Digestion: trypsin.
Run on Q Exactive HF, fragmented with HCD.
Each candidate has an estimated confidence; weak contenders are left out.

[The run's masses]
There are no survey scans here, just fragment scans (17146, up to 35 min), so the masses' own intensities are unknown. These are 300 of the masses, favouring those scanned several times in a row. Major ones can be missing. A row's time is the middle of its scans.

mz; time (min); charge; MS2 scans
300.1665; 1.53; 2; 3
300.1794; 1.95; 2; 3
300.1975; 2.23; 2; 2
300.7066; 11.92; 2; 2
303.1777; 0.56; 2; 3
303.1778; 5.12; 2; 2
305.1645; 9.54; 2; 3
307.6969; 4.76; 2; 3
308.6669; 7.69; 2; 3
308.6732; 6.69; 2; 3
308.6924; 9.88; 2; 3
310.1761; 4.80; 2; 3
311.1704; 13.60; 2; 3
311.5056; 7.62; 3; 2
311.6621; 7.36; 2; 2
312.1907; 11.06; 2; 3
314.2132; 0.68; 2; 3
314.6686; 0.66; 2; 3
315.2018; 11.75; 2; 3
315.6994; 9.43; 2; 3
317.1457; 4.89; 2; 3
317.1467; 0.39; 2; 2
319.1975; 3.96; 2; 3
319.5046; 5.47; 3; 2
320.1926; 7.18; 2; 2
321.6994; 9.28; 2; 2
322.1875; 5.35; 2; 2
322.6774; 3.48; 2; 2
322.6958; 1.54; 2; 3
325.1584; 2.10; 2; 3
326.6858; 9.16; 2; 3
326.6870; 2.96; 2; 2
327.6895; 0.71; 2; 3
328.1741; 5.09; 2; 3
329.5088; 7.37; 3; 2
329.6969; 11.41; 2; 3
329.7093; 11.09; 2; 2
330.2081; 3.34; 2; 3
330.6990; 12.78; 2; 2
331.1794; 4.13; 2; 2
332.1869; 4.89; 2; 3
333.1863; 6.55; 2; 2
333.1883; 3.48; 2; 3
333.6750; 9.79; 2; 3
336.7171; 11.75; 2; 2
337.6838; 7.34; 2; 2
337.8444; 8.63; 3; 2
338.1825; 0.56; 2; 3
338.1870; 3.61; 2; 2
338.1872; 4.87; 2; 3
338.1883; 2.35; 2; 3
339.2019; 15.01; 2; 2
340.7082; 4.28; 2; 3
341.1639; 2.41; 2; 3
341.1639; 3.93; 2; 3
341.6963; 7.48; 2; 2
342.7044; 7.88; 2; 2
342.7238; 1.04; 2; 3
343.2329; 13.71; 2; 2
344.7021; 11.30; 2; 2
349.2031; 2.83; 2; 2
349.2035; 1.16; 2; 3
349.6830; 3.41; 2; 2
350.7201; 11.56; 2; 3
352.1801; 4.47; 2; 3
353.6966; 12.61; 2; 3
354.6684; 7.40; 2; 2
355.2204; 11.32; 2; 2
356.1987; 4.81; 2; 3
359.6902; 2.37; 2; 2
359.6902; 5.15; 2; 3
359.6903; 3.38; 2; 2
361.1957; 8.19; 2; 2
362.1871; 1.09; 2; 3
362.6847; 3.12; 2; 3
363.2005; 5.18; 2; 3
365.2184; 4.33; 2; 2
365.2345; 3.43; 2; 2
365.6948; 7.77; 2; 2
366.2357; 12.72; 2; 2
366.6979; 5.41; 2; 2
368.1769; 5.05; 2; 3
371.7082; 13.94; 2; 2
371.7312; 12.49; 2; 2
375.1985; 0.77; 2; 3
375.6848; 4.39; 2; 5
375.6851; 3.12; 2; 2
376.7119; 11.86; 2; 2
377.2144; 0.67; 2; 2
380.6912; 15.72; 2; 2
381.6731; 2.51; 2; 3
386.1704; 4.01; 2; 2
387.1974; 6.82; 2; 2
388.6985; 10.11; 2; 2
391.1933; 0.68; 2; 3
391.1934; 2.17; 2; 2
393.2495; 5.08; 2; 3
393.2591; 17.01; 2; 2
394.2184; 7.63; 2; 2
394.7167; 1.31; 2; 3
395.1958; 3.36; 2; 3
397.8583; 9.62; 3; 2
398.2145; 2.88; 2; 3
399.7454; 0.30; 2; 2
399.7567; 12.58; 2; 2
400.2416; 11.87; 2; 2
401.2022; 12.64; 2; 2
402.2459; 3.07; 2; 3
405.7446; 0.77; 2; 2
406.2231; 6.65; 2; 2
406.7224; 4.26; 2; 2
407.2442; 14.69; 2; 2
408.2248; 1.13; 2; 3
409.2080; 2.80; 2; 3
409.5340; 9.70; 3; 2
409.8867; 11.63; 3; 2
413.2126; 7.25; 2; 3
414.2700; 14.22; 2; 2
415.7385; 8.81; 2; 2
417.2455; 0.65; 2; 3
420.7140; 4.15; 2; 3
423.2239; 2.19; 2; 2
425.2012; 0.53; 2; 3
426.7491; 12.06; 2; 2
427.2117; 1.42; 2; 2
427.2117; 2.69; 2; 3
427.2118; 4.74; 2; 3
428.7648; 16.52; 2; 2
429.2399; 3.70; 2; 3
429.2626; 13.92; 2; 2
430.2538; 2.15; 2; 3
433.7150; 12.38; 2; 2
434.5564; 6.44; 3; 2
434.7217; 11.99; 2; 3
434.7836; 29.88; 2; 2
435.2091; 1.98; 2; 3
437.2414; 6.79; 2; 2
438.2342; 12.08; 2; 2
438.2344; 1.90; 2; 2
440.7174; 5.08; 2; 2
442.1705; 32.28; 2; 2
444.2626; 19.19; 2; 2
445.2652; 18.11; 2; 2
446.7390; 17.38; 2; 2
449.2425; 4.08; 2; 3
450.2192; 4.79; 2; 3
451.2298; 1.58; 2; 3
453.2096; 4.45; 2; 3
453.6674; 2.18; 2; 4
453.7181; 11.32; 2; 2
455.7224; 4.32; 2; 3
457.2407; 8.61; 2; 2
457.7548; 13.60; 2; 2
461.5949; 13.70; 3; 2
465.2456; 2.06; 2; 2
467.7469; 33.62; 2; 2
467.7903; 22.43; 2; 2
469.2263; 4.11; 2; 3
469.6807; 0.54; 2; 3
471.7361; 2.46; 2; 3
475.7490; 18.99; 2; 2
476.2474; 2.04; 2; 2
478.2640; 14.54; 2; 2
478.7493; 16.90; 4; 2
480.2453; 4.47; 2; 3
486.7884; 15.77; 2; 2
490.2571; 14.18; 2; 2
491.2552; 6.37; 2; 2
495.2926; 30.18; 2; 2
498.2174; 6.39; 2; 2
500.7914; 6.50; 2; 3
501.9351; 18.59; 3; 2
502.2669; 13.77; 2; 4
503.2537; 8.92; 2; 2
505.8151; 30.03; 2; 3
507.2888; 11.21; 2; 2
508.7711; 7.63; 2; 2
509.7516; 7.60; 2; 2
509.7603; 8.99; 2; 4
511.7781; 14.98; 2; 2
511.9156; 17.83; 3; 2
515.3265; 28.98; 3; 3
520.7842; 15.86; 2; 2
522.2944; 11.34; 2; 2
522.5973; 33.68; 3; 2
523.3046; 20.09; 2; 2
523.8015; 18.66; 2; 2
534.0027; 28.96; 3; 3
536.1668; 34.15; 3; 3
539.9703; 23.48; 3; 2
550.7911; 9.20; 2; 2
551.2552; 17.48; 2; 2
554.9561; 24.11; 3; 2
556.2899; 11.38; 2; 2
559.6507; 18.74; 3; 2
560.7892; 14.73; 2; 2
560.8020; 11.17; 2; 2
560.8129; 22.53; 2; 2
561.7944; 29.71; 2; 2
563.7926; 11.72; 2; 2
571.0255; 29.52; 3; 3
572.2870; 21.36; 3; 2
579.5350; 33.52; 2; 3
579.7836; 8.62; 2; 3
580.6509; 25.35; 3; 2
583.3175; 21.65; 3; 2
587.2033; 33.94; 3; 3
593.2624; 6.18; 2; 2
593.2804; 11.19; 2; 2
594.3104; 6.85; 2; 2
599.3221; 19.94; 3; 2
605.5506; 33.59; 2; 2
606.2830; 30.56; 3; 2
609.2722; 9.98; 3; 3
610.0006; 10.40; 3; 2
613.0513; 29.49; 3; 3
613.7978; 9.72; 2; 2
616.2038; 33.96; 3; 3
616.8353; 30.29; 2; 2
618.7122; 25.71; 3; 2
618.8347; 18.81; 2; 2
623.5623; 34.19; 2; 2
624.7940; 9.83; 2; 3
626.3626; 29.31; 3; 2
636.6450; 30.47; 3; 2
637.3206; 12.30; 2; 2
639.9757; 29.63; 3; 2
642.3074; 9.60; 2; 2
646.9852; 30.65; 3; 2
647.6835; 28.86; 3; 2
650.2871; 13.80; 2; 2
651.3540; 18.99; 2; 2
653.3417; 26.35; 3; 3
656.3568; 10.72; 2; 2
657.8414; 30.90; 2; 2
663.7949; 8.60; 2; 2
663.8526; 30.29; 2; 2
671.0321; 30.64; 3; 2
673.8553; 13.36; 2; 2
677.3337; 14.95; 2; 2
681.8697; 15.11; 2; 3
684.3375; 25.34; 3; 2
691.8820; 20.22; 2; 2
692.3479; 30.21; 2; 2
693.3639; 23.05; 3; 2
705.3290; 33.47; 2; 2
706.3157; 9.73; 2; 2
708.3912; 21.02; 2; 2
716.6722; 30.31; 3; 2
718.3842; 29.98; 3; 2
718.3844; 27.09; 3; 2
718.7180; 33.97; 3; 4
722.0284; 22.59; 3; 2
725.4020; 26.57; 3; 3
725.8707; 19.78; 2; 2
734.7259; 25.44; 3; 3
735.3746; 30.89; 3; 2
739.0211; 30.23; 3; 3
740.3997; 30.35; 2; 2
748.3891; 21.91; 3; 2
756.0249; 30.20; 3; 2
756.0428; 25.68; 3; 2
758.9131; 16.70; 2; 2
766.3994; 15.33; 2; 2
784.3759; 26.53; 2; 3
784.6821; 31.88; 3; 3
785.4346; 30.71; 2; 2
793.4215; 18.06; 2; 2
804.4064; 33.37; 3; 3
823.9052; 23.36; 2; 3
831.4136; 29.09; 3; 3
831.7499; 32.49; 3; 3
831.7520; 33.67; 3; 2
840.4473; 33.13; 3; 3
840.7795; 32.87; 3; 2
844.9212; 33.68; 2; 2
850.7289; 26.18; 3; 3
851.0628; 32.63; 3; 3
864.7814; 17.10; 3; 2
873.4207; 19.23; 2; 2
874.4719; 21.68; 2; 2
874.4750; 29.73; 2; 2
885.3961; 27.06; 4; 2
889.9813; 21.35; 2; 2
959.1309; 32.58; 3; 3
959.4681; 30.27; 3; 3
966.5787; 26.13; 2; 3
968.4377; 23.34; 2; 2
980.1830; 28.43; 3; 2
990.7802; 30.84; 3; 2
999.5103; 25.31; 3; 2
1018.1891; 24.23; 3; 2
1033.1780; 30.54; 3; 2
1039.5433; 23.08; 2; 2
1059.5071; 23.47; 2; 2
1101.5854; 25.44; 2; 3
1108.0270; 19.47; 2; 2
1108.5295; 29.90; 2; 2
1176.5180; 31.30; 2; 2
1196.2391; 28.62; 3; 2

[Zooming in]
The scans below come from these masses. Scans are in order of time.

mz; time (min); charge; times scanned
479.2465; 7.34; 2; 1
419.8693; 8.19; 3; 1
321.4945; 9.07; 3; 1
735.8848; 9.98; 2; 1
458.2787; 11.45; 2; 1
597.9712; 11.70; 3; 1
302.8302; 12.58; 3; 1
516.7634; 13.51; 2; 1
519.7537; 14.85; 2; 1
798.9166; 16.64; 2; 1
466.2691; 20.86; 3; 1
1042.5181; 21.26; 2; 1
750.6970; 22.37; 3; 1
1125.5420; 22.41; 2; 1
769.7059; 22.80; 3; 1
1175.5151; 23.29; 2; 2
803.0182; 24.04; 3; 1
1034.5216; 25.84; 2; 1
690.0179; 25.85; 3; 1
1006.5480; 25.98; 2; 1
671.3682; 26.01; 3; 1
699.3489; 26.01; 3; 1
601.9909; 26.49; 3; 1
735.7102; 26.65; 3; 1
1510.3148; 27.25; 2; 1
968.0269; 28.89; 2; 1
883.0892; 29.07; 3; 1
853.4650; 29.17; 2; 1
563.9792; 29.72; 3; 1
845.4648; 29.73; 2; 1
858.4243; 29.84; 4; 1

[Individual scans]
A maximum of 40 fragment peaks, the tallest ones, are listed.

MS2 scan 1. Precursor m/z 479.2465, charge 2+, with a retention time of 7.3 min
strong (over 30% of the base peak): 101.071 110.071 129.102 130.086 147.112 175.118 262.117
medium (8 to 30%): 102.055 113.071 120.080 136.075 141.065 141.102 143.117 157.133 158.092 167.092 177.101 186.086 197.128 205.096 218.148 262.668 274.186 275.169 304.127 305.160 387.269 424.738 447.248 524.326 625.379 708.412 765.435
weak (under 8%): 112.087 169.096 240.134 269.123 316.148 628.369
What each peak is: y1+ (175.12) | y2+ (274.19) | y3+ (387.27) | y4+ (524.33) | y4++ (262.67) | y5+ (625.38) | b2+ (186.09) | y6-CH4SO+ (708.41) | y7-CH4SO+ (765.44) | b3-CH4SO+ (269.12) | a1+ (101.07) | a2+ (158.09) | p-CH4SO++ (447.25) | Imm-H (110.07) | Imm-R-NH3 (112.09)
Peptide call: [+57.0215]-AGM[+15.9949]THIVR (prob. 40%)

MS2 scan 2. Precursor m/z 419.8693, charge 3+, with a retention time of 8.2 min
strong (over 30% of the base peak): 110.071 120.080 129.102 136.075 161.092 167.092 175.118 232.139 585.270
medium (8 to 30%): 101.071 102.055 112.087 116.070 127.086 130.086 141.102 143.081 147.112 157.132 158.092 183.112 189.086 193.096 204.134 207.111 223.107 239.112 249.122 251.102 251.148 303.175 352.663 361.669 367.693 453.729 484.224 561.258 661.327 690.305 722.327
What each peak is: y1+ (175.12) | y2+ (232.14) | y4+ (484.22) | y5+ (585.27) | y6+ (722.33) | y6++ (361.67) | y8++ (453.73) | b2+ (189.09) | y1-NH3+ (158.09) | y6-H2O++ (352.66) | a2+ (161.09) | internal-SY-CO (223.11) | internal-HT (239.11) | internal-SY (251.10) | internal-IH (251.15) | Imm-H (110.07) | Imm-R-NH3 (112.09) | Imm-Y (136.08)
Peptide call: TSYAIHTHDGR (prob. 99%)

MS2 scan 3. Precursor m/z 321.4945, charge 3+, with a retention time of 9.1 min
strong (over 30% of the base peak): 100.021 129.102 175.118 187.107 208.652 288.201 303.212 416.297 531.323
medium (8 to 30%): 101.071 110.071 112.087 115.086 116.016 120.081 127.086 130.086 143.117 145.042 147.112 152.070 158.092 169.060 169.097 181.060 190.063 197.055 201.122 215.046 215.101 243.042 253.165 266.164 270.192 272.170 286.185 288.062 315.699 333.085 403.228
What each peak is: none made
Peptide call: unknown

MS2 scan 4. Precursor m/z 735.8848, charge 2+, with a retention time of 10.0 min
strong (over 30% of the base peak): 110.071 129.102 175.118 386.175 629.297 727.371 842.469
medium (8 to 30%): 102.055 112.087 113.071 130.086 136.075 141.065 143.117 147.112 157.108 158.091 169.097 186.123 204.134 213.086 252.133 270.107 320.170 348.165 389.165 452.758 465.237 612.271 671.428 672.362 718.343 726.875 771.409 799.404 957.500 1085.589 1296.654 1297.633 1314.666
What each peak is: y1+ (175.12) | y6+ (672.36) | y8+ (842.47) | y9+ (957.50) | y10+ (1085.59) | y12+ (1314.67) | b3+ (386.18) | b5+ (629.30) | b7+ (799.40) | b12+ (1296.65) | y1-H2O+ (157.11) | y1-NH3+ (158.09) | y12-NH3+ (1297.63) | b5-NH3+ (612.27) | a7+ (771.41) | p-H2O++ (726.88) | p-NH3++ (727.37) | internal-PA (169.10) | Imm-E (102.06) | Imm-R-NH3 (112.09)
Peptide call: RNDKDGIPATVER (prob. 99%)

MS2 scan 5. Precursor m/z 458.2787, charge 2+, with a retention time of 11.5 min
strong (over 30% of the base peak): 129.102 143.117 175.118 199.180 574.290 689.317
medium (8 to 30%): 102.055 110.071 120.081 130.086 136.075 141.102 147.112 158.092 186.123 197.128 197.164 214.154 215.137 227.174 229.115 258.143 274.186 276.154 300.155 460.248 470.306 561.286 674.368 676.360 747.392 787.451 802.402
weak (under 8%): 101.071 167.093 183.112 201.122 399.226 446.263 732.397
What each peak is: y1+ (147.11) | y2+ (276.15) | y4+ (446.26) | y5+ (561.29) | y6+ (674.37) | y7+ (787.45) | y1-H2O+ (129.10) | y1-NH3+ (130.09) | y2-H2O+ (258.14) | Imm-E (102.06)
Peptide call: KLIDAVEK (prob. 99%)

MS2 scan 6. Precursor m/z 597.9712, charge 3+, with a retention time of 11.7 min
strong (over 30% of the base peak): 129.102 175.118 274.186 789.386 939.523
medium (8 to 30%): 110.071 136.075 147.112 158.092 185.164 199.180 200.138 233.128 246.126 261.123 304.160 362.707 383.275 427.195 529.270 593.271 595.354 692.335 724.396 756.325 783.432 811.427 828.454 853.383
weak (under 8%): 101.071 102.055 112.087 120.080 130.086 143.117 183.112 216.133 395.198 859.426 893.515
What each peak is: y1+ (175.12) | y2+ (274.19) | y5+ (593.27) | y6+ (756.33) | y7+ (853.38) | y7++ (427.20) | b3+ (383.28) | b5+ (595.35) | b6+ (724.40) | b7+ (811.43) | b8+ (939.52) | y1-NH3+ (158.09) | y5-CH4SO+ (529.27) | y6-CH4SO+ (692.34) | y7-CH4SO+ (789.39) | y7-CH4SO++ (395.20) | a2+ (199.18) | a7+ (783.43) | internal-SK (216.13) | internal-PY-CO (233.13) | internal-PY (261.12) | Imm-E (102.06) | Imm-R-NH3 (112.09) | Imm-Y (136.08)
Peptide call: IIRPDESKPYGM[+15.9949]DVR (prob. 99%)

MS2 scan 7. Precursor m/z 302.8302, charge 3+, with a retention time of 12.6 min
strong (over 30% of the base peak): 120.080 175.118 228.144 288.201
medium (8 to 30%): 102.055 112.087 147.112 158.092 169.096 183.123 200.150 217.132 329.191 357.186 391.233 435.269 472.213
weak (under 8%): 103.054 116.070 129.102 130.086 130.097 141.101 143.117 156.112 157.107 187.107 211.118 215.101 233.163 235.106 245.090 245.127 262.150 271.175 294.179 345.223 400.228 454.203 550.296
What each peak is: y1+ (175.12) | y2+ (288.20) | y3+ (435.27) | y4+ (550.30) | b2+ (228.14) | b3+ (357.19) | b4+ (472.21) | y1-H2O+ (157.11) | y1-NH3+ (158.09) | y2-NH3+ (271.18) | b2-NH3+ (211.12) | b4-H2O+ (454.20) | a2+ (200.15) | a3+ (329.19) | Imm-E (102.06) | Imm-R-NH3 (112.09) | Imm-F (120.08)
Peptide call: RAEDFLR (prob. 99%)

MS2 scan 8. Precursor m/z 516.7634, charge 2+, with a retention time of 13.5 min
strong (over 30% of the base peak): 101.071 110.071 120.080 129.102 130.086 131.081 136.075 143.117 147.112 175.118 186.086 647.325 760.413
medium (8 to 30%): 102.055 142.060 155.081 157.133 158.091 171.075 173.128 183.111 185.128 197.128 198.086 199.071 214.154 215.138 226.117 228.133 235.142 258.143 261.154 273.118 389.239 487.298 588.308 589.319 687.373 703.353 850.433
What each peak is: y1+ (175.12) | y4+ (487.30) | y5+ (647.33) | y6+ (760.41) | b2+ (273.12) | y1-NH3+ (158.09) | a1+ (131.08) | Imm-Q (101.07)
Peptide call: [+57.0215]-TNLC[+57.0215]QAIR (prob. 55%)

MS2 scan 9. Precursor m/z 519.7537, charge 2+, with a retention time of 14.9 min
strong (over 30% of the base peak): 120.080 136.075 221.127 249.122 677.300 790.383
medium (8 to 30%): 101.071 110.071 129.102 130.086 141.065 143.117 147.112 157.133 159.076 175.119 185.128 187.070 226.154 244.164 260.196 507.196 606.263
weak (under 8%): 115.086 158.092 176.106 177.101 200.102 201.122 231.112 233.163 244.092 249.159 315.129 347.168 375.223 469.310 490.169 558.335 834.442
What each peak is: y1+ (175.12) | y3+ (347.17) | y4+ (507.20) | y5+ (606.26) | y6+ (677.30) | y7+ (790.38) | b2+ (249.12) | y1-NH3+ (158.09) | y4-NH3+ (490.17) | b2-H2O+ (231.11) | a2+ (221.13) | internal-IA-CO (157.13) | internal-IA (185.13) | Imm-F (120.08)
Peptide call: TFIAVC[+57.0215]GDR (prob. 99%)

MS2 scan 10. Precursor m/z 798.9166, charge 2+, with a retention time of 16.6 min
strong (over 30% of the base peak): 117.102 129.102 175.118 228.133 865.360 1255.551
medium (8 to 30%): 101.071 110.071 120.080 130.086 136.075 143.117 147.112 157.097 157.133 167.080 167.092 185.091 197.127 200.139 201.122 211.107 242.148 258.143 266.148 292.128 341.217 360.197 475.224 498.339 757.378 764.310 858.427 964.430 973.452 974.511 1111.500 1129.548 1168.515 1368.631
What each peak is: y1+ (175.12) | y6+ (757.38) | y7+ (858.43) | y8+ (973.45) | y10+ (1129.55) | a2+ (157.13) | Imm-Q (101.07)
Peptide call: AIPSVGVDTPEDLQR (prob. 90%)
Probable co-eluting peptide: VQLSGFVTSSDDANR (2+, m/z 798.38): b2+ (228.13) | b3+ (341.22) | y3+ (360.20) | y4+ (475.22) | y7+ (764.31) | y8+ (865.36) | y9+ (964.43) | y10+ (1111.50) | y11+ (1168.52) | y12+ (1255.55) | y13+ (1368.63)

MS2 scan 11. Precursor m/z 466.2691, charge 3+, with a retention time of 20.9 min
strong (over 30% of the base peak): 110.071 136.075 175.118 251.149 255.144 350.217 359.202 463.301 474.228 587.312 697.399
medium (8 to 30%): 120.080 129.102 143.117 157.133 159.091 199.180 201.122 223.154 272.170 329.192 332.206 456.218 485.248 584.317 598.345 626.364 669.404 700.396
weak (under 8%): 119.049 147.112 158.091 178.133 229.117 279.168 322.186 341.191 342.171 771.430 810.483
What each peak is: y1+ (175.12) | y2+ (272.17) | y3+ (359.20) | y4+ (474.23) | y5+ (587.31) | y6+ (700.40) | y7+ (771.43) | b2+ (251.15) | b3+ (350.22) | b4+ (463.30) | b5+ (626.36) | b6+ (697.40) | b7+ (810.48) | y1-NH3+ (158.09) | y2-NH3+ (255.14) | y3-H2O+ (341.19) | y4-H2O+ (456.22) | b3-H2O+ (332.21) | a2+ (223.15) | a6+ (669.40) | internal-LD-CO (201.12) | internal-LD (229.12) | Imm-H (110.07) | Imm-Y (136.08)
Peptide call: HLVIYALLDSPR (prob. 99%)

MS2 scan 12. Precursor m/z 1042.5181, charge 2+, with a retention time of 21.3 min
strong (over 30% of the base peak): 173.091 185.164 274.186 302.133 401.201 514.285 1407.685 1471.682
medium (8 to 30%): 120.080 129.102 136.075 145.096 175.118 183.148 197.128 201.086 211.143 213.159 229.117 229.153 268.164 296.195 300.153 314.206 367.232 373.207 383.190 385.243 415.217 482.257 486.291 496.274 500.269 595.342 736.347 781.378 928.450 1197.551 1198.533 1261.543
What each peak is: y1+ (175.12) | y2+ (274.19) | y7+ (781.38) | y8+ (928.45) | y11+ (1261.54) | y13+ (1471.68) | y13++ (736.35) | b2+ (213.16) | b3+ (314.21) | b4+ (385.24) | b5+ (514.29) | y11-CH4SO+ (1197.55) | y13-CH4SO+ (1407.69) | b3-H2O+ (296.20) | b4-H2O+ (367.23) | b5-H2O+ (496.27) | b6-H2O+ (595.34) | a2+ (185.16) | a5+ (486.29) | internal-TA-CO (145.10) | internal-TA (173.09) | internal-PL-CO (183.15) | internal-VP (197.13) | internal-AE (201.09) | internal-PL (211.14) | internal-EV (229.12) | internal-PLG (268.16) | internal-AEV (300.15) | internal-TAE (302.13) | internal-TAEV (401.20) | internal-ITAE (415.22) | Imm-F (120.08) | Imm-Y (136.08)
Peptide call: VITAEVPLGEM[+15.9949]FGYATDVR (prob. 99%)

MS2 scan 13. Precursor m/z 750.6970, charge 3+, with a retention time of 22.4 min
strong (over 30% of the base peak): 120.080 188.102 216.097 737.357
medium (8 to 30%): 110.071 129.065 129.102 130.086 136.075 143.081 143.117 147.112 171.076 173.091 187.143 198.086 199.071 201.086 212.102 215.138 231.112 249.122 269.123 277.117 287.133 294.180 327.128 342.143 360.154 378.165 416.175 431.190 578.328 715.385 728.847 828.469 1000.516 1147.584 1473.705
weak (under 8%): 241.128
What each peak is: y1+ (147.11) | y2+ (294.18) | y5+ (578.33) | y6+ (715.39) | y7+ (828.47) | y9+ (1000.52) | y10+ (1147.58) | y13+ (1473.71) | y13++ (737.36) | b2+ (216.10) | b3+ (287.13) | b4+ (416.18) | y1-H2O+ (129.10) | y1-NH3+ (130.09) | y13-NH3++ (728.85) | b2-H2O+ (198.09) | b2-NH3+ (199.07) | b3-H2O+ (269.12) | a2+ (188.10) | internal-TA (173.09) | internal-TI-CO (187.14) | internal-AE (201.09) | internal-PN (212.10) | internal-TI (215.14) | internal-FT-H2O (231.11) | internal-FT (249.12) | internal-EF (277.12) | internal-PND (327.13) | internal-EFT-H2O (360.15) | internal-EFT (378.17) | Imm-H (110.07) | Imm-F (120.08)
Peptide call: NTAEFTIPNDFGDLHGNIFK (prob. 99%)

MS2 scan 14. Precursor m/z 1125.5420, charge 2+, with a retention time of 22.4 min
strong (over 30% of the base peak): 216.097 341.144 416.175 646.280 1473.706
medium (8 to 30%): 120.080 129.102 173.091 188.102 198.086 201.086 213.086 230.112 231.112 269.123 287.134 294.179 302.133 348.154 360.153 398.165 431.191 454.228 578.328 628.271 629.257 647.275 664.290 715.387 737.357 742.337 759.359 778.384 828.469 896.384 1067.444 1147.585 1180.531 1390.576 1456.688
The same neutral mass as scan 13, in a different charge state and at about the same time. The peaks in common include that scan's b4+, y2+, y5+, y6+, y7+, y10+, y13+ and y13++.
What each peak is: y2+ (294.18) | y5+ (578.33) | y6+ (715.39) | y7+ (828.47) | y10+ (1147.59) | y13+ (1473.71) | y13++ (737.36) | b2+ (216.10) | b3+ (287.13) | b4+ (416.18) | b6+ (664.29) | y1-H2O+ (129.10) | y13-NH3+ (1456.69) | b2-H2O+ (198.09) | b3-H2O+ (269.12) | b4-H2O+ (398.17) | b6-H2O+ (646.28) | b7-H2O+ (759.36) | a2+ (188.10) | internal-TA (173.09) | internal-AE (201.09) | internal-TAE (302.13) | internal-AEF (348.15) | Imm-F (120.08)
Peptide call: NTAEFTIPNDFGDLHGNIFK (prob. 99%)

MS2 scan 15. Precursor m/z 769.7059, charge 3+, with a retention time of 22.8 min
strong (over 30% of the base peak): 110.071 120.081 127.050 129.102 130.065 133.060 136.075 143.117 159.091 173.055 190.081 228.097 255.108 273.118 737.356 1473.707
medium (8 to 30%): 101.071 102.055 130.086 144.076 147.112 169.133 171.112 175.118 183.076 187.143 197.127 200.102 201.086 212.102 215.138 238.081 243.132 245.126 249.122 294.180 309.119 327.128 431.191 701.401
What each peak is: y1+ (147.11) | y2+ (294.18) | y13+ (1473.71) | y13++ (737.36) | b2+ (273.12) | y1-H2O+ (129.10) | y1-NH3+ (130.09) | b2-H2O+ (255.11) | b3-NH3+ (327.13) | a1+ (144.08) | a2+ (245.13) | Imm-E (102.06) | Imm-H (110.07) | Imm-F (120.08)
Peptide call: [+57.0215]-NTAEFTIPNDFGDLHGNIFK (prob. 35%)

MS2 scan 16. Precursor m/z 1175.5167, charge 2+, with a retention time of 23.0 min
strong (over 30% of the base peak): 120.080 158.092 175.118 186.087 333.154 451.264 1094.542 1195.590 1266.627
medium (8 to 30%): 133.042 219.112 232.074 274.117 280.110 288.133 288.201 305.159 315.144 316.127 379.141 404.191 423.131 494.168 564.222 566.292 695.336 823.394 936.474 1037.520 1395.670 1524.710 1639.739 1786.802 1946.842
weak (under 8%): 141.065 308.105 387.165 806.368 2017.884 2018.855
What each peak is: y1+ (175.12) | y2+ (288.20) | y3+ (451.26) | y4+ (566.29) | y5+ (695.34) | y6+ (823.39) | y7+ (936.47) | y8+ (1037.52) | y9+ (1094.54) | y10+ (1195.59) | y11+ (1266.63) | y12+ (1395.67) | y13+ (1524.71) | y14+ (1639.74) | y15+ (1786.80) | y16+ (1946.84) | y17+ (2017.88) | b2+ (186.09) | b3+ (333.15) | b4+ (404.19) | b5+ (564.22) | y6-NH3+ (806.37) | b3-H2O+ (315.14) | b3-NH3+ (316.13) | b4-NH3+ (387.17) | a2+ (158.09) | a3+ (305.16) | internal-AF (219.11) | internal-AC[+57.0215] (232.07) | internal-C[+57.0215]F-CO (280.11) | internal-C[+57.0215]F (308.11) | internal-FAC[+57.0215] (379.14) | internal-C[+57.0215]FD (423.13) | internal-AC[+57.0215]FD (494.17) | Imm-F (120.08) | Imm-C(cam) (133.04)
Peptide call: NAFAC[+57.0215]FDEEATGTIQEDYLR (prob. 99%)

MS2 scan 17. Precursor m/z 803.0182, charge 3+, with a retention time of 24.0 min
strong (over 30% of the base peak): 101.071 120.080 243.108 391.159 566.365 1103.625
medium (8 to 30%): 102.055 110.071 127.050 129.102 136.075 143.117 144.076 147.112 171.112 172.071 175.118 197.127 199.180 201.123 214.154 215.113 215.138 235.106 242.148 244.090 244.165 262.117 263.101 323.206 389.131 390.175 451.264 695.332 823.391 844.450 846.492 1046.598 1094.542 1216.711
What each peak is: y1+ (175.12) | y3+ (451.26) | y5+ (695.33) | y6+ (823.39) | y9+ (1094.54) | b1+ (172.07) | b2+ (243.11) | b3+ (390.18) | a1+ (144.08) | a2+ (215.11) | Imm-Q (101.07) | Imm-E (102.06) | Imm-F (120.08) | Imm-Y (136.08)
Peptide call: [+57.0215]-NAFAC[+57.0215]FDEEATGTIQEDYLR (prob. 40%)

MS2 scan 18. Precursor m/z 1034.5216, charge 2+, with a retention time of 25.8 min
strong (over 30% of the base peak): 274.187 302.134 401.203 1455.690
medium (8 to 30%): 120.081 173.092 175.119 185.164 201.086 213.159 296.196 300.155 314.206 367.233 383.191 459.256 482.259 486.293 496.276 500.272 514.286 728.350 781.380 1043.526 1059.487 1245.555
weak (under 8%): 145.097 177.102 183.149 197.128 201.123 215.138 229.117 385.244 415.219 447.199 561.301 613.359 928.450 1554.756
Compared with scan 12, the neutral mass is about 15.99 Da lighter. Recurring here: scan 12's b2+, b3+, b4+, b5+, y1+, y2+, y7+ and y8+. Moved by the same mass, divided by the ion's charge: that scan's y11+ to 1245.56, y13+ to 1455.69, y13++ to 728.35.
What each peak is: y1+ (175.12) | y2+ (274.19) | y5+ (561.30) | y7+ (781.38) | y8+ (928.45) | y9+ (1059.49) | y11+ (1245.56) | y13+ (1455.69) | y13++ (728.35) | y14+ (1554.76) | b2+ (213.16) | b3+ (314.21) | b4+ (385.24) | b5+ (514.29) | b6+ (613.36) | b3-H2O+ (296.20) | b4-H2O+ (367.23) | b5-H2O+ (496.28) | a2+ (185.16) | a5+ (486.29) | internal-TA-CO (145.10) | internal-TA (173.09) | internal-VP (197.13) | internal-AE (201.09) | internal-EV-CO (201.12) | internal-IT (215.14) | internal-EV (229.12) | internal-AEV (300.16) | internal-TAE (302.13) | internal-TAEV (401.20) | internal-ITAE (415.22) | Imm-F (120.08)
Peptide call: VITAEVPLGEMFGYATDVR (prob. 99%)

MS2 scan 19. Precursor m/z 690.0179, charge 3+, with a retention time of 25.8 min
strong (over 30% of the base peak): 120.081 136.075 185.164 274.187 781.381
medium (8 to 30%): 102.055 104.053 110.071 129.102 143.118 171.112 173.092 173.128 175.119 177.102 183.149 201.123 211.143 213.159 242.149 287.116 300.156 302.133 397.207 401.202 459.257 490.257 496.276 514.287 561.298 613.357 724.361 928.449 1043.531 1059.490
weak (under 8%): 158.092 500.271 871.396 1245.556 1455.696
The same neutral mass as scan 18, at another charge and at about the same time. Shared peaks include that scan's y1+, y2+, y5+, y7+, y8+, y9+, y11+ and y13+.
What each peak is: y1+ (175.12) | y2+ (274.19) | y4+ (490.26) | y5+ (561.30) | y6+ (724.36) | y7+ (781.38) | y8+ (928.45) | y9+ (1059.49) | y11+ (1245.56) | y13+ (1455.70) | b2+ (213.16) | b5+ (514.29) | b6+ (613.36) | y1-NH3+ (158.09) | b5-H2O+ (496.28) | a2+ (185.16) | internal-LG-CO (143.12) | internal-LG (171.11) | internal-TA (173.09) | internal-PL-CO (183.15) | internal-PL (211.14) | internal-AEV (300.16) | internal-TAE (302.13) | internal-AEVP (397.21) | internal-TAEV (401.20) | Imm-E (102.06) | Imm-M (104.05) | Imm-F (120.08) | Imm-Y (136.08)
Peptide call: VITAEVPLGEMFGYATDVR (prob. 99%)

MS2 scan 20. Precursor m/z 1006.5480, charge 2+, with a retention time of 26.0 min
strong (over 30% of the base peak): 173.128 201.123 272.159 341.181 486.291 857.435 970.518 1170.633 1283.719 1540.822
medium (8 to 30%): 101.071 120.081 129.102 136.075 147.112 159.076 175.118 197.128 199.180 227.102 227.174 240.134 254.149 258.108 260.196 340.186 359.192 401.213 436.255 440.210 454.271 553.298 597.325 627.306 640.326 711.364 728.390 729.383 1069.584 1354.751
What each peak is: y1+ (147.11) | y2+ (260.20) | y4+ (486.29) | y6+ (728.39) | y7+ (857.44) | y8+ (970.52) | y9+ (1069.58) | y10+ (1170.63) | y11+ (1283.72) | y12+ (1354.75) | y14+ (1540.82) | b2+ (201.12) | b3+ (272.16) | b4+ (359.19) | b8+ (729.38) | y1-H2O+ (129.10) | y5-NH3+ (597.33) | b3-H2O+ (254.15) | b4-H2O+ (341.18) | b7-H2O+ (640.33) | b8-H2O+ (711.36) | a2+ (173.13) | internal-AS (159.08) | internal-PE (227.10) | internal-GEA (258.11) | internal-PEL (340.19) | Imm-Q (101.07)
Peptide call: TVASLGEALTVLENQPELK (prob. 99%)

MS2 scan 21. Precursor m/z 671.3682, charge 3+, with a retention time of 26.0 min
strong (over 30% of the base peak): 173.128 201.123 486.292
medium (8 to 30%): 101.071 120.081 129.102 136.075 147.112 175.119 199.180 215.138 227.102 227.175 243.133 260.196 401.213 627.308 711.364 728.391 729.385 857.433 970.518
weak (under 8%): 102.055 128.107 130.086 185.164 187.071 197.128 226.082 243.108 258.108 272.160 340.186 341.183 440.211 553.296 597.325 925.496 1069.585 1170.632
The same neutral mass as scan 20, in a different charge state and at about the same time. The peaks in common include scan 20's y1+, y2+, y4+, y6+, y7+, y8+, y9+ and y10+.
What each peak is: y1+ (147.11) | y2+ (260.20) | y4+ (486.29) | y6+ (728.39) | y7+ (857.43) | y8+ (970.52) | y9+ (1069.59) | y10+ (1170.63) | b2+ (201.12) | b3+ (272.16) | y1-H2O+ (129.10) | y1-NH3+ (130.09) | y5-NH3+ (597.33) | b4-H2O+ (341.18) | b8-H2O+ (711.36) | b10-H2O+ (925.50) | a2+ (173.13) | internal-GE (187.07) | internal-LT-H2O (197.13) | internal-LT (215.14) | internal-PE (227.10) | internal-NQ (243.11) | internal-LE (243.13) | internal-GEA (258.11) | internal-PEL (340.19) | Imm-Q (101.07) | Imm-E (102.06)
Peptide call: TVASLGEALTVLENQPELK (prob. 99%)

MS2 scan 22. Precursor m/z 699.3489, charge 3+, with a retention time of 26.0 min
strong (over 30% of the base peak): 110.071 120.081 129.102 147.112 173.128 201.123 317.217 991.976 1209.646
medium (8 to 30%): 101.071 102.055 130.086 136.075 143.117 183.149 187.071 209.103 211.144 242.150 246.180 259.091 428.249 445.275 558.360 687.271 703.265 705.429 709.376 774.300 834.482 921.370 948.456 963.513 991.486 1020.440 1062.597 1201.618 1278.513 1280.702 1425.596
What each peak is: y1+ (147.11) | y2+ (246.18) | y3+ (317.22) | y4+ (445.28) | y5+ (558.36) | y6+ (705.43) | y8+ (963.51) | y10+ (1209.65) | y12++ (709.38) | y16++ (948.46) | y17++ (991.98) | b2+ (201.12) | y1-H2O+ (129.10) | y1-NH3+ (130.09) | y4-NH3+ (428.25) | a2+ (173.13) | internal-GE (187.07) | internal-HA (209.10) | internal-IQ (242.15) | internal-EE (259.09) | Imm-Q (101.07) | Imm-E (102.06) | Imm-H (110.07) | Imm-F (120.08) | Imm-Y (136.08)
Peptide call: ISGEEYHAFVEEFIQAVK (prob. 99%)

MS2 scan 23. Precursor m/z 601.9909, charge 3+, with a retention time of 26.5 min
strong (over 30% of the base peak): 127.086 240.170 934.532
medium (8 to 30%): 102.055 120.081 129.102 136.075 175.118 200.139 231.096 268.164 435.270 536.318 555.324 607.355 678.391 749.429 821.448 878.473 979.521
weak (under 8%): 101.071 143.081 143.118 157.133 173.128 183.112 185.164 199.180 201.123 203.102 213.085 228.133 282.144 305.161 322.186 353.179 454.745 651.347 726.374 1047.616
What each peak is: y1+ (175.12) | y2+ (322.19) | y3+ (435.27) | y4+ (536.32) | y5+ (607.36) | y6+ (678.39) | y7+ (749.43) | y8+ (878.47) | y9+ (979.52) | b2+ (228.13) | b8+ (726.37) | y2-NH3+ (305.16) | b3-NH3+ (282.14) | b4-NH3+ (353.18) | b7-H2O+ (651.35) | a1+ (101.07) | a2+ (200.14) | Imm-E (102.06) | Imm-F (120.08)
Peptide call: QVAALADGVTEAAATLFR (prob. 99%)

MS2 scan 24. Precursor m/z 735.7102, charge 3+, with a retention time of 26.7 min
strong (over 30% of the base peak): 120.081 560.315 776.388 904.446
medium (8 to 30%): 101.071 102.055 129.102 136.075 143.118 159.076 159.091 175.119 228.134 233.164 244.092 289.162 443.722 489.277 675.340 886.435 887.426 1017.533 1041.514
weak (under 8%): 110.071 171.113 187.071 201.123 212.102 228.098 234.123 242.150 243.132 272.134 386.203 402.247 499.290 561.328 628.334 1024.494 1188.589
What each peak is: y1+ (175.12) | y2+ (289.16) | y3+ (402.25) | y4+ (489.28) | y5+ (560.32) | y6+ (675.34) | y7+ (776.39) | y8+ (904.45) | y9+ (1017.53) | b2+ (159.08) | b4+ (386.20) | b5+ (499.29) | b6+ (628.33) | b10+ (1041.51) | b11+ (1188.59) | y2-NH3+ (272.13) | y8-H2O+ (886.44) | y8-NH3+ (887.43) | y8-H2O++ (443.72) | b10-NH3+ (1024.49) | internal-GL-CO (143.12) | internal-GL (171.11) | internal-EG (187.07) | internal-SI (201.12) | internal-LN (228.13) | internal-IQ (242.15) | internal-LE (243.13) | internal-EN (244.09) | Imm-Q (101.07) | Imm-E (102.06) | Imm-F (120.08)
Peptide call: TGLNLEGLENFIQTDASINR (prob. 99%)

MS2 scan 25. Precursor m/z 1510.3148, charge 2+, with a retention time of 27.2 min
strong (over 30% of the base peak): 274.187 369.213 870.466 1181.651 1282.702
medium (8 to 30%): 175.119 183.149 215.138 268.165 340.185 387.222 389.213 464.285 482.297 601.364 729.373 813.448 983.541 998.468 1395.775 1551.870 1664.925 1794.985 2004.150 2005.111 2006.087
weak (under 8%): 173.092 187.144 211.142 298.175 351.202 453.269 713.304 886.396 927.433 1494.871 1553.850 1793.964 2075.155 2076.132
What each peak is: y1+ (175.12) | y2+ (274.19) | y3+ (389.21) | y5+ (601.36) | y7+ (813.45) | y8+ (870.47) | y9+ (983.54) | y11+ (1181.65) | y12+ (1282.70) | y13+ (1395.78) | y15+ (1551.87) | y19+ (2004.15) | y20+ (2075.16) | b2+ (173.09) | b4+ (387.22) | b7+ (729.37) | b3-H2O+ (268.17) | b4-H2O+ (369.21) | b5-H2O+ (482.30) | b9-H2O+ (927.43) | b10-H2O+ (998.47) | internal-PI-CO (183.15) | internal-TL-CO (187.14) | internal-PI (211.14) | internal-TL (215.14) | internal-PIE (340.19) | internal-PIEL (453.27)
Peptide call: ATLTINDSEAPIELGVLTPTLGPDVLDVR (prob. 99%)

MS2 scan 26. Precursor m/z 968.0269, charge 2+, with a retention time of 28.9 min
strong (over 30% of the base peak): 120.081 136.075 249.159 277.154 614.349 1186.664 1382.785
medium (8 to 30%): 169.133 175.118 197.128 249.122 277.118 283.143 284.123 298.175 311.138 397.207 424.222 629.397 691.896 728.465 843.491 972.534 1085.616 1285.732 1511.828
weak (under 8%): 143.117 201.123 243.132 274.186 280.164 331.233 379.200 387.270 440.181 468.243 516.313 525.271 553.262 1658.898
What each peak is: y1+ (175.12) | y2+ (274.19) | y3+ (387.27) | y4+ (516.31) | y5+ (629.40) | y6+ (728.47) | y7+ (843.49) | y8+ (972.53) | y9+ (1085.62) | y10+ (1186.66) | y11+ (1285.73) | y12+ (1382.79) | y12++ (691.90) | y13+ (1511.83) | y14+ (1658.90) | b2+ (277.15) | b3+ (424.22) | b4+ (553.26) | a2+ (249.16) | a4+ (525.27) | internal-PV-CO (169.13) | internal-PV (197.13) | internal-VT (201.12) | internal-LE (243.13) | internal-FE-CO (249.12) | internal-FE (277.12) | internal-PVT-H2O (280.16) | internal-YF-CO (283.14) | internal-PVT (298.18) | internal-YF (311.14) | internal-YFE (440.18) | Imm-F (120.08) | Imm-Y (136.08)
Peptide call: LYFEPVTLEDVLEIVR (prob. 99%)

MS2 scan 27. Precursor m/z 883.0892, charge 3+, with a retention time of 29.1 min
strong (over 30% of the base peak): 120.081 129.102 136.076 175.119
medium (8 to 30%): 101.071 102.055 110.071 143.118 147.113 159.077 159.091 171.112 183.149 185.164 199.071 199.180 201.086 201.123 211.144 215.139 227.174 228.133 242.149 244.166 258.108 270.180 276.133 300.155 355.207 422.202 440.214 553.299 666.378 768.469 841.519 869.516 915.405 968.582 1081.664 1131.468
What each peak is: y1+ (175.12) | y7+ (915.41) | y9+ (1131.47) | b2+ (159.08) | a3+ (244.17) | internal-AGV (228.13) | internal-LAG (242.15) | Imm-Q (101.07) | Imm-E (102.06) | Imm-F (120.08) | Imm-Y (136.08)
Peptide call: ASIYNAM[+15.9949]PLAGVQALTDFMADFER (prob. 60%)

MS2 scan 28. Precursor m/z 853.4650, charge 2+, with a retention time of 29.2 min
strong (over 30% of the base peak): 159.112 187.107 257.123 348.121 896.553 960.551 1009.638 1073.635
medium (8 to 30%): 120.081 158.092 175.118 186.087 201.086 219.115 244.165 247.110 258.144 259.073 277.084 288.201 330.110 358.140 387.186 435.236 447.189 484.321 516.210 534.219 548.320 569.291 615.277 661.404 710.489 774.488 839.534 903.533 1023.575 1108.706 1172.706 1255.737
What each peak is: y1+ (175.12) | y2+ (288.20) | y3+ (435.24) | y4+ (548.32) | y5+ (661.40) | y6+ (774.49) | y7+ (903.53) | y8+ (960.55) | y9+ (1073.64) | y10+ (1172.71) | b2+ (187.11) | b3+ (258.14) | b4+ (387.19) | b5+ (534.22) | y1-NH3+ (158.09) | y4-CH4SO+ (484.32) | y6-CH4SO+ (710.49) | y7-CH4SO+ (839.53) | y8-CH4SO+ (896.55) | y9-CH4SO+ (1009.64) | y10-CH4SO+ (1108.71) | y11-CH4SO+ (1255.74) | b5-H2O+ (516.21) | b6-CH4SO+ (569.29) | b6-H2O+ (615.28) | a2+ (159.11) | internal-AE (201.09) | internal-M[+15.9949]V-CO (219.12) | internal-M[+15.9949]V (247.11) | internal-EM[+15.9949]-H2O (259.07) | internal-EM[+15.9949] (277.08) | internal-AEM[+15.9949]-H2O (330.11) | internal-AEM[+15.9949] (348.12) | internal-VAEM[+15.9949] (447.19)
Peptide call: SVAEM[+15.9949]VLGELLLM[+15.9949]LR (prob. 99%)

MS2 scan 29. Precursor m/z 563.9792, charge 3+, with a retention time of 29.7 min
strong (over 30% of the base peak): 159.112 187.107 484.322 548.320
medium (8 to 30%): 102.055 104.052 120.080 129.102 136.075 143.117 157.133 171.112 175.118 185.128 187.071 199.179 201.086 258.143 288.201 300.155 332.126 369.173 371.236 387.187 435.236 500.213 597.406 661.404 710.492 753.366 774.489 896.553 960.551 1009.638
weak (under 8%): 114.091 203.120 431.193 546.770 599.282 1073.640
Compared with scan 28, this peptide measures about 16.00 Da lighter. Recurring here: scan 28's y1+, y2+, y3+, y4+, y5+, y6+, y8+ and y9+.
What each peak is: y1+ (175.12) | y2+ (288.20) | y3+ (435.24) | y4+ (548.32) | y5+ (661.40) | y6+ (774.49) | y8+ (960.55) | y9+ (1073.64) | b2+ (187.11) | b3+ (258.14) | b4+ (387.19) | y3-CH4SO+ (371.24) | y4-CH4SO+ (484.32) | y5-CH4SO+ (597.41) | y6-CH4SO+ (710.49) | y8-CH4SO+ (896.55) | y9-CH4SO+ (1009.64) | b4-H2O+ (369.17) | b5-H2O+ (500.21) | b6-H2O+ (599.28) | a2+ (159.11) | internal-VA-CO (143.12) | internal-VA (171.11) | internal-GE (187.07) | internal-AE (201.09) | internal-VAE (300.16) | internal-AEM (332.13) | internal-VAEM (431.19) | Imm-E (102.06) | Imm-M (104.05)
Peptide call: SVAEMVLGELLLM[+15.9949]LR (prob. 99%)

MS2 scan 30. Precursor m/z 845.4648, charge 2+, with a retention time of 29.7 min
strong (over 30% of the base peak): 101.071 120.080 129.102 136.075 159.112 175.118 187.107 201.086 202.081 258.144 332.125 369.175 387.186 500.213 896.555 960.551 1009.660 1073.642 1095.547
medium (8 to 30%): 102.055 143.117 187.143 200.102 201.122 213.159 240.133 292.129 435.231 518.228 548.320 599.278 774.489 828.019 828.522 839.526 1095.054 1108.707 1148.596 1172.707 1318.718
The same neutral mass as scan 29, at another charge and at about the same time. Recurring here: scan 29's b2+, b3+, b4+, y1+, y4+, y6+, y8+ and y9+.
What each peak is: y1+ (175.12) | y4+ (548.32) | y6+ (774.49) | y8+ (960.55) | y9+ (1073.64) | y10+ (1172.71) | b2+ (187.11) | b3+ (258.14) | b4+ (387.19) | b5+ (518.23) | y7-CH4SO+ (839.53) | y8-CH4SO+ (896.56) | y10-CH4SO+ (1108.71) | b3-H2O+ (240.13) | b4-H2O+ (369.18) | b5-H2O+ (500.21) | b6-H2O+ (599.28) | a2+ (159.11) | internal-AE (201.09) | internal-VL (213.16) | internal-AEM (332.13) | Imm-E (102.06)
Peptide call: SVAEMVLGELLLM[+15.9949]LR (prob. 99%)

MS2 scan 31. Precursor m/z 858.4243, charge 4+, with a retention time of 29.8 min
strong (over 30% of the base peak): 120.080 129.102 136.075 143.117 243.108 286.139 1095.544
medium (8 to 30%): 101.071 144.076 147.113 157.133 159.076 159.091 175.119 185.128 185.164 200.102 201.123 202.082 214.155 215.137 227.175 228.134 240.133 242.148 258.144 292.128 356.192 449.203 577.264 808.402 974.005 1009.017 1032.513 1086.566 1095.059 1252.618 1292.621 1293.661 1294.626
What each peak is: none made
Peptide call: unidentified

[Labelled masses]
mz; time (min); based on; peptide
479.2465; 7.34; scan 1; [+57.0215]-AGM[+15.9949]THIVR (only a guess)
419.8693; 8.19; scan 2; TSYAIHTHDGR
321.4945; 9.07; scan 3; unknown
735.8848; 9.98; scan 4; RNDKDGIPATVER
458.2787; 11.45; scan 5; KLIDAVEK
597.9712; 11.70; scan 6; IIRPDESKPYGM[+15.9949]DVR
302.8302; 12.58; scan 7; RAEDFLR
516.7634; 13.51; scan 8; [+57.0215]-TNLC[+57.0215]QAIR (uncertain)
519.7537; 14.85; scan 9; TFIAVC[+57.0215]GDR
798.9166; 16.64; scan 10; AIPSVGVDTPEDLQR
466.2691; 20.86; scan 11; HLVIYALLDSPR
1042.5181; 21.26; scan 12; VITAEVPLGEM[+15.9949]FGYATDVR
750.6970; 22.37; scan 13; NTAEFTIPNDFGDLHGNIFK
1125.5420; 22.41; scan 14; NTAEFTIPNDFGDLHGNIFK
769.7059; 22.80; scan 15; [+57.0215]-NTAEFTIPNDFGDLHGNIFK (only a guess)
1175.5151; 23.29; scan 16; NAFAC[+57.0215]FDEEATGTIQEDYLR
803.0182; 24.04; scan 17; [+57.0215]-NAFAC[+57.0215]FDEEATGTIQEDYLR (only a guess)
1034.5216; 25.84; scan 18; VITAEVPLGEMFGYATDVR
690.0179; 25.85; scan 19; VITAEVPLGEMFGYATDVR
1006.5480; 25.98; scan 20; TVASLGEALTVLENQPELK
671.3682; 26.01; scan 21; TVASLGEALTVLENQPELK
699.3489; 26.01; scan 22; ISGEEYHAFVEEFIQAVK
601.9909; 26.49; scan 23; QVAALADGVTEAAATLFR
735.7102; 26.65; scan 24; TGLNLEGLENFIQTDASINR
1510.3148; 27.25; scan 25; ATLTINDSEAPIELGVLTPTLGPDVLDVR
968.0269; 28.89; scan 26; LYFEPVTLEDVLEIVR
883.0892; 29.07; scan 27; ASIYNAM[+15.9949]PLAGVQALTDFMADFER (uncertain)
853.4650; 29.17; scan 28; SVAEM[+15.9949]VLGELLLM[+15.9949]LR
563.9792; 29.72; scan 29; SVAEMVLGELLLM[+15.9949]LR
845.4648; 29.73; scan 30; SVAEMVLGELLLM[+15.9949]LR
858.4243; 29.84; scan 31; unknown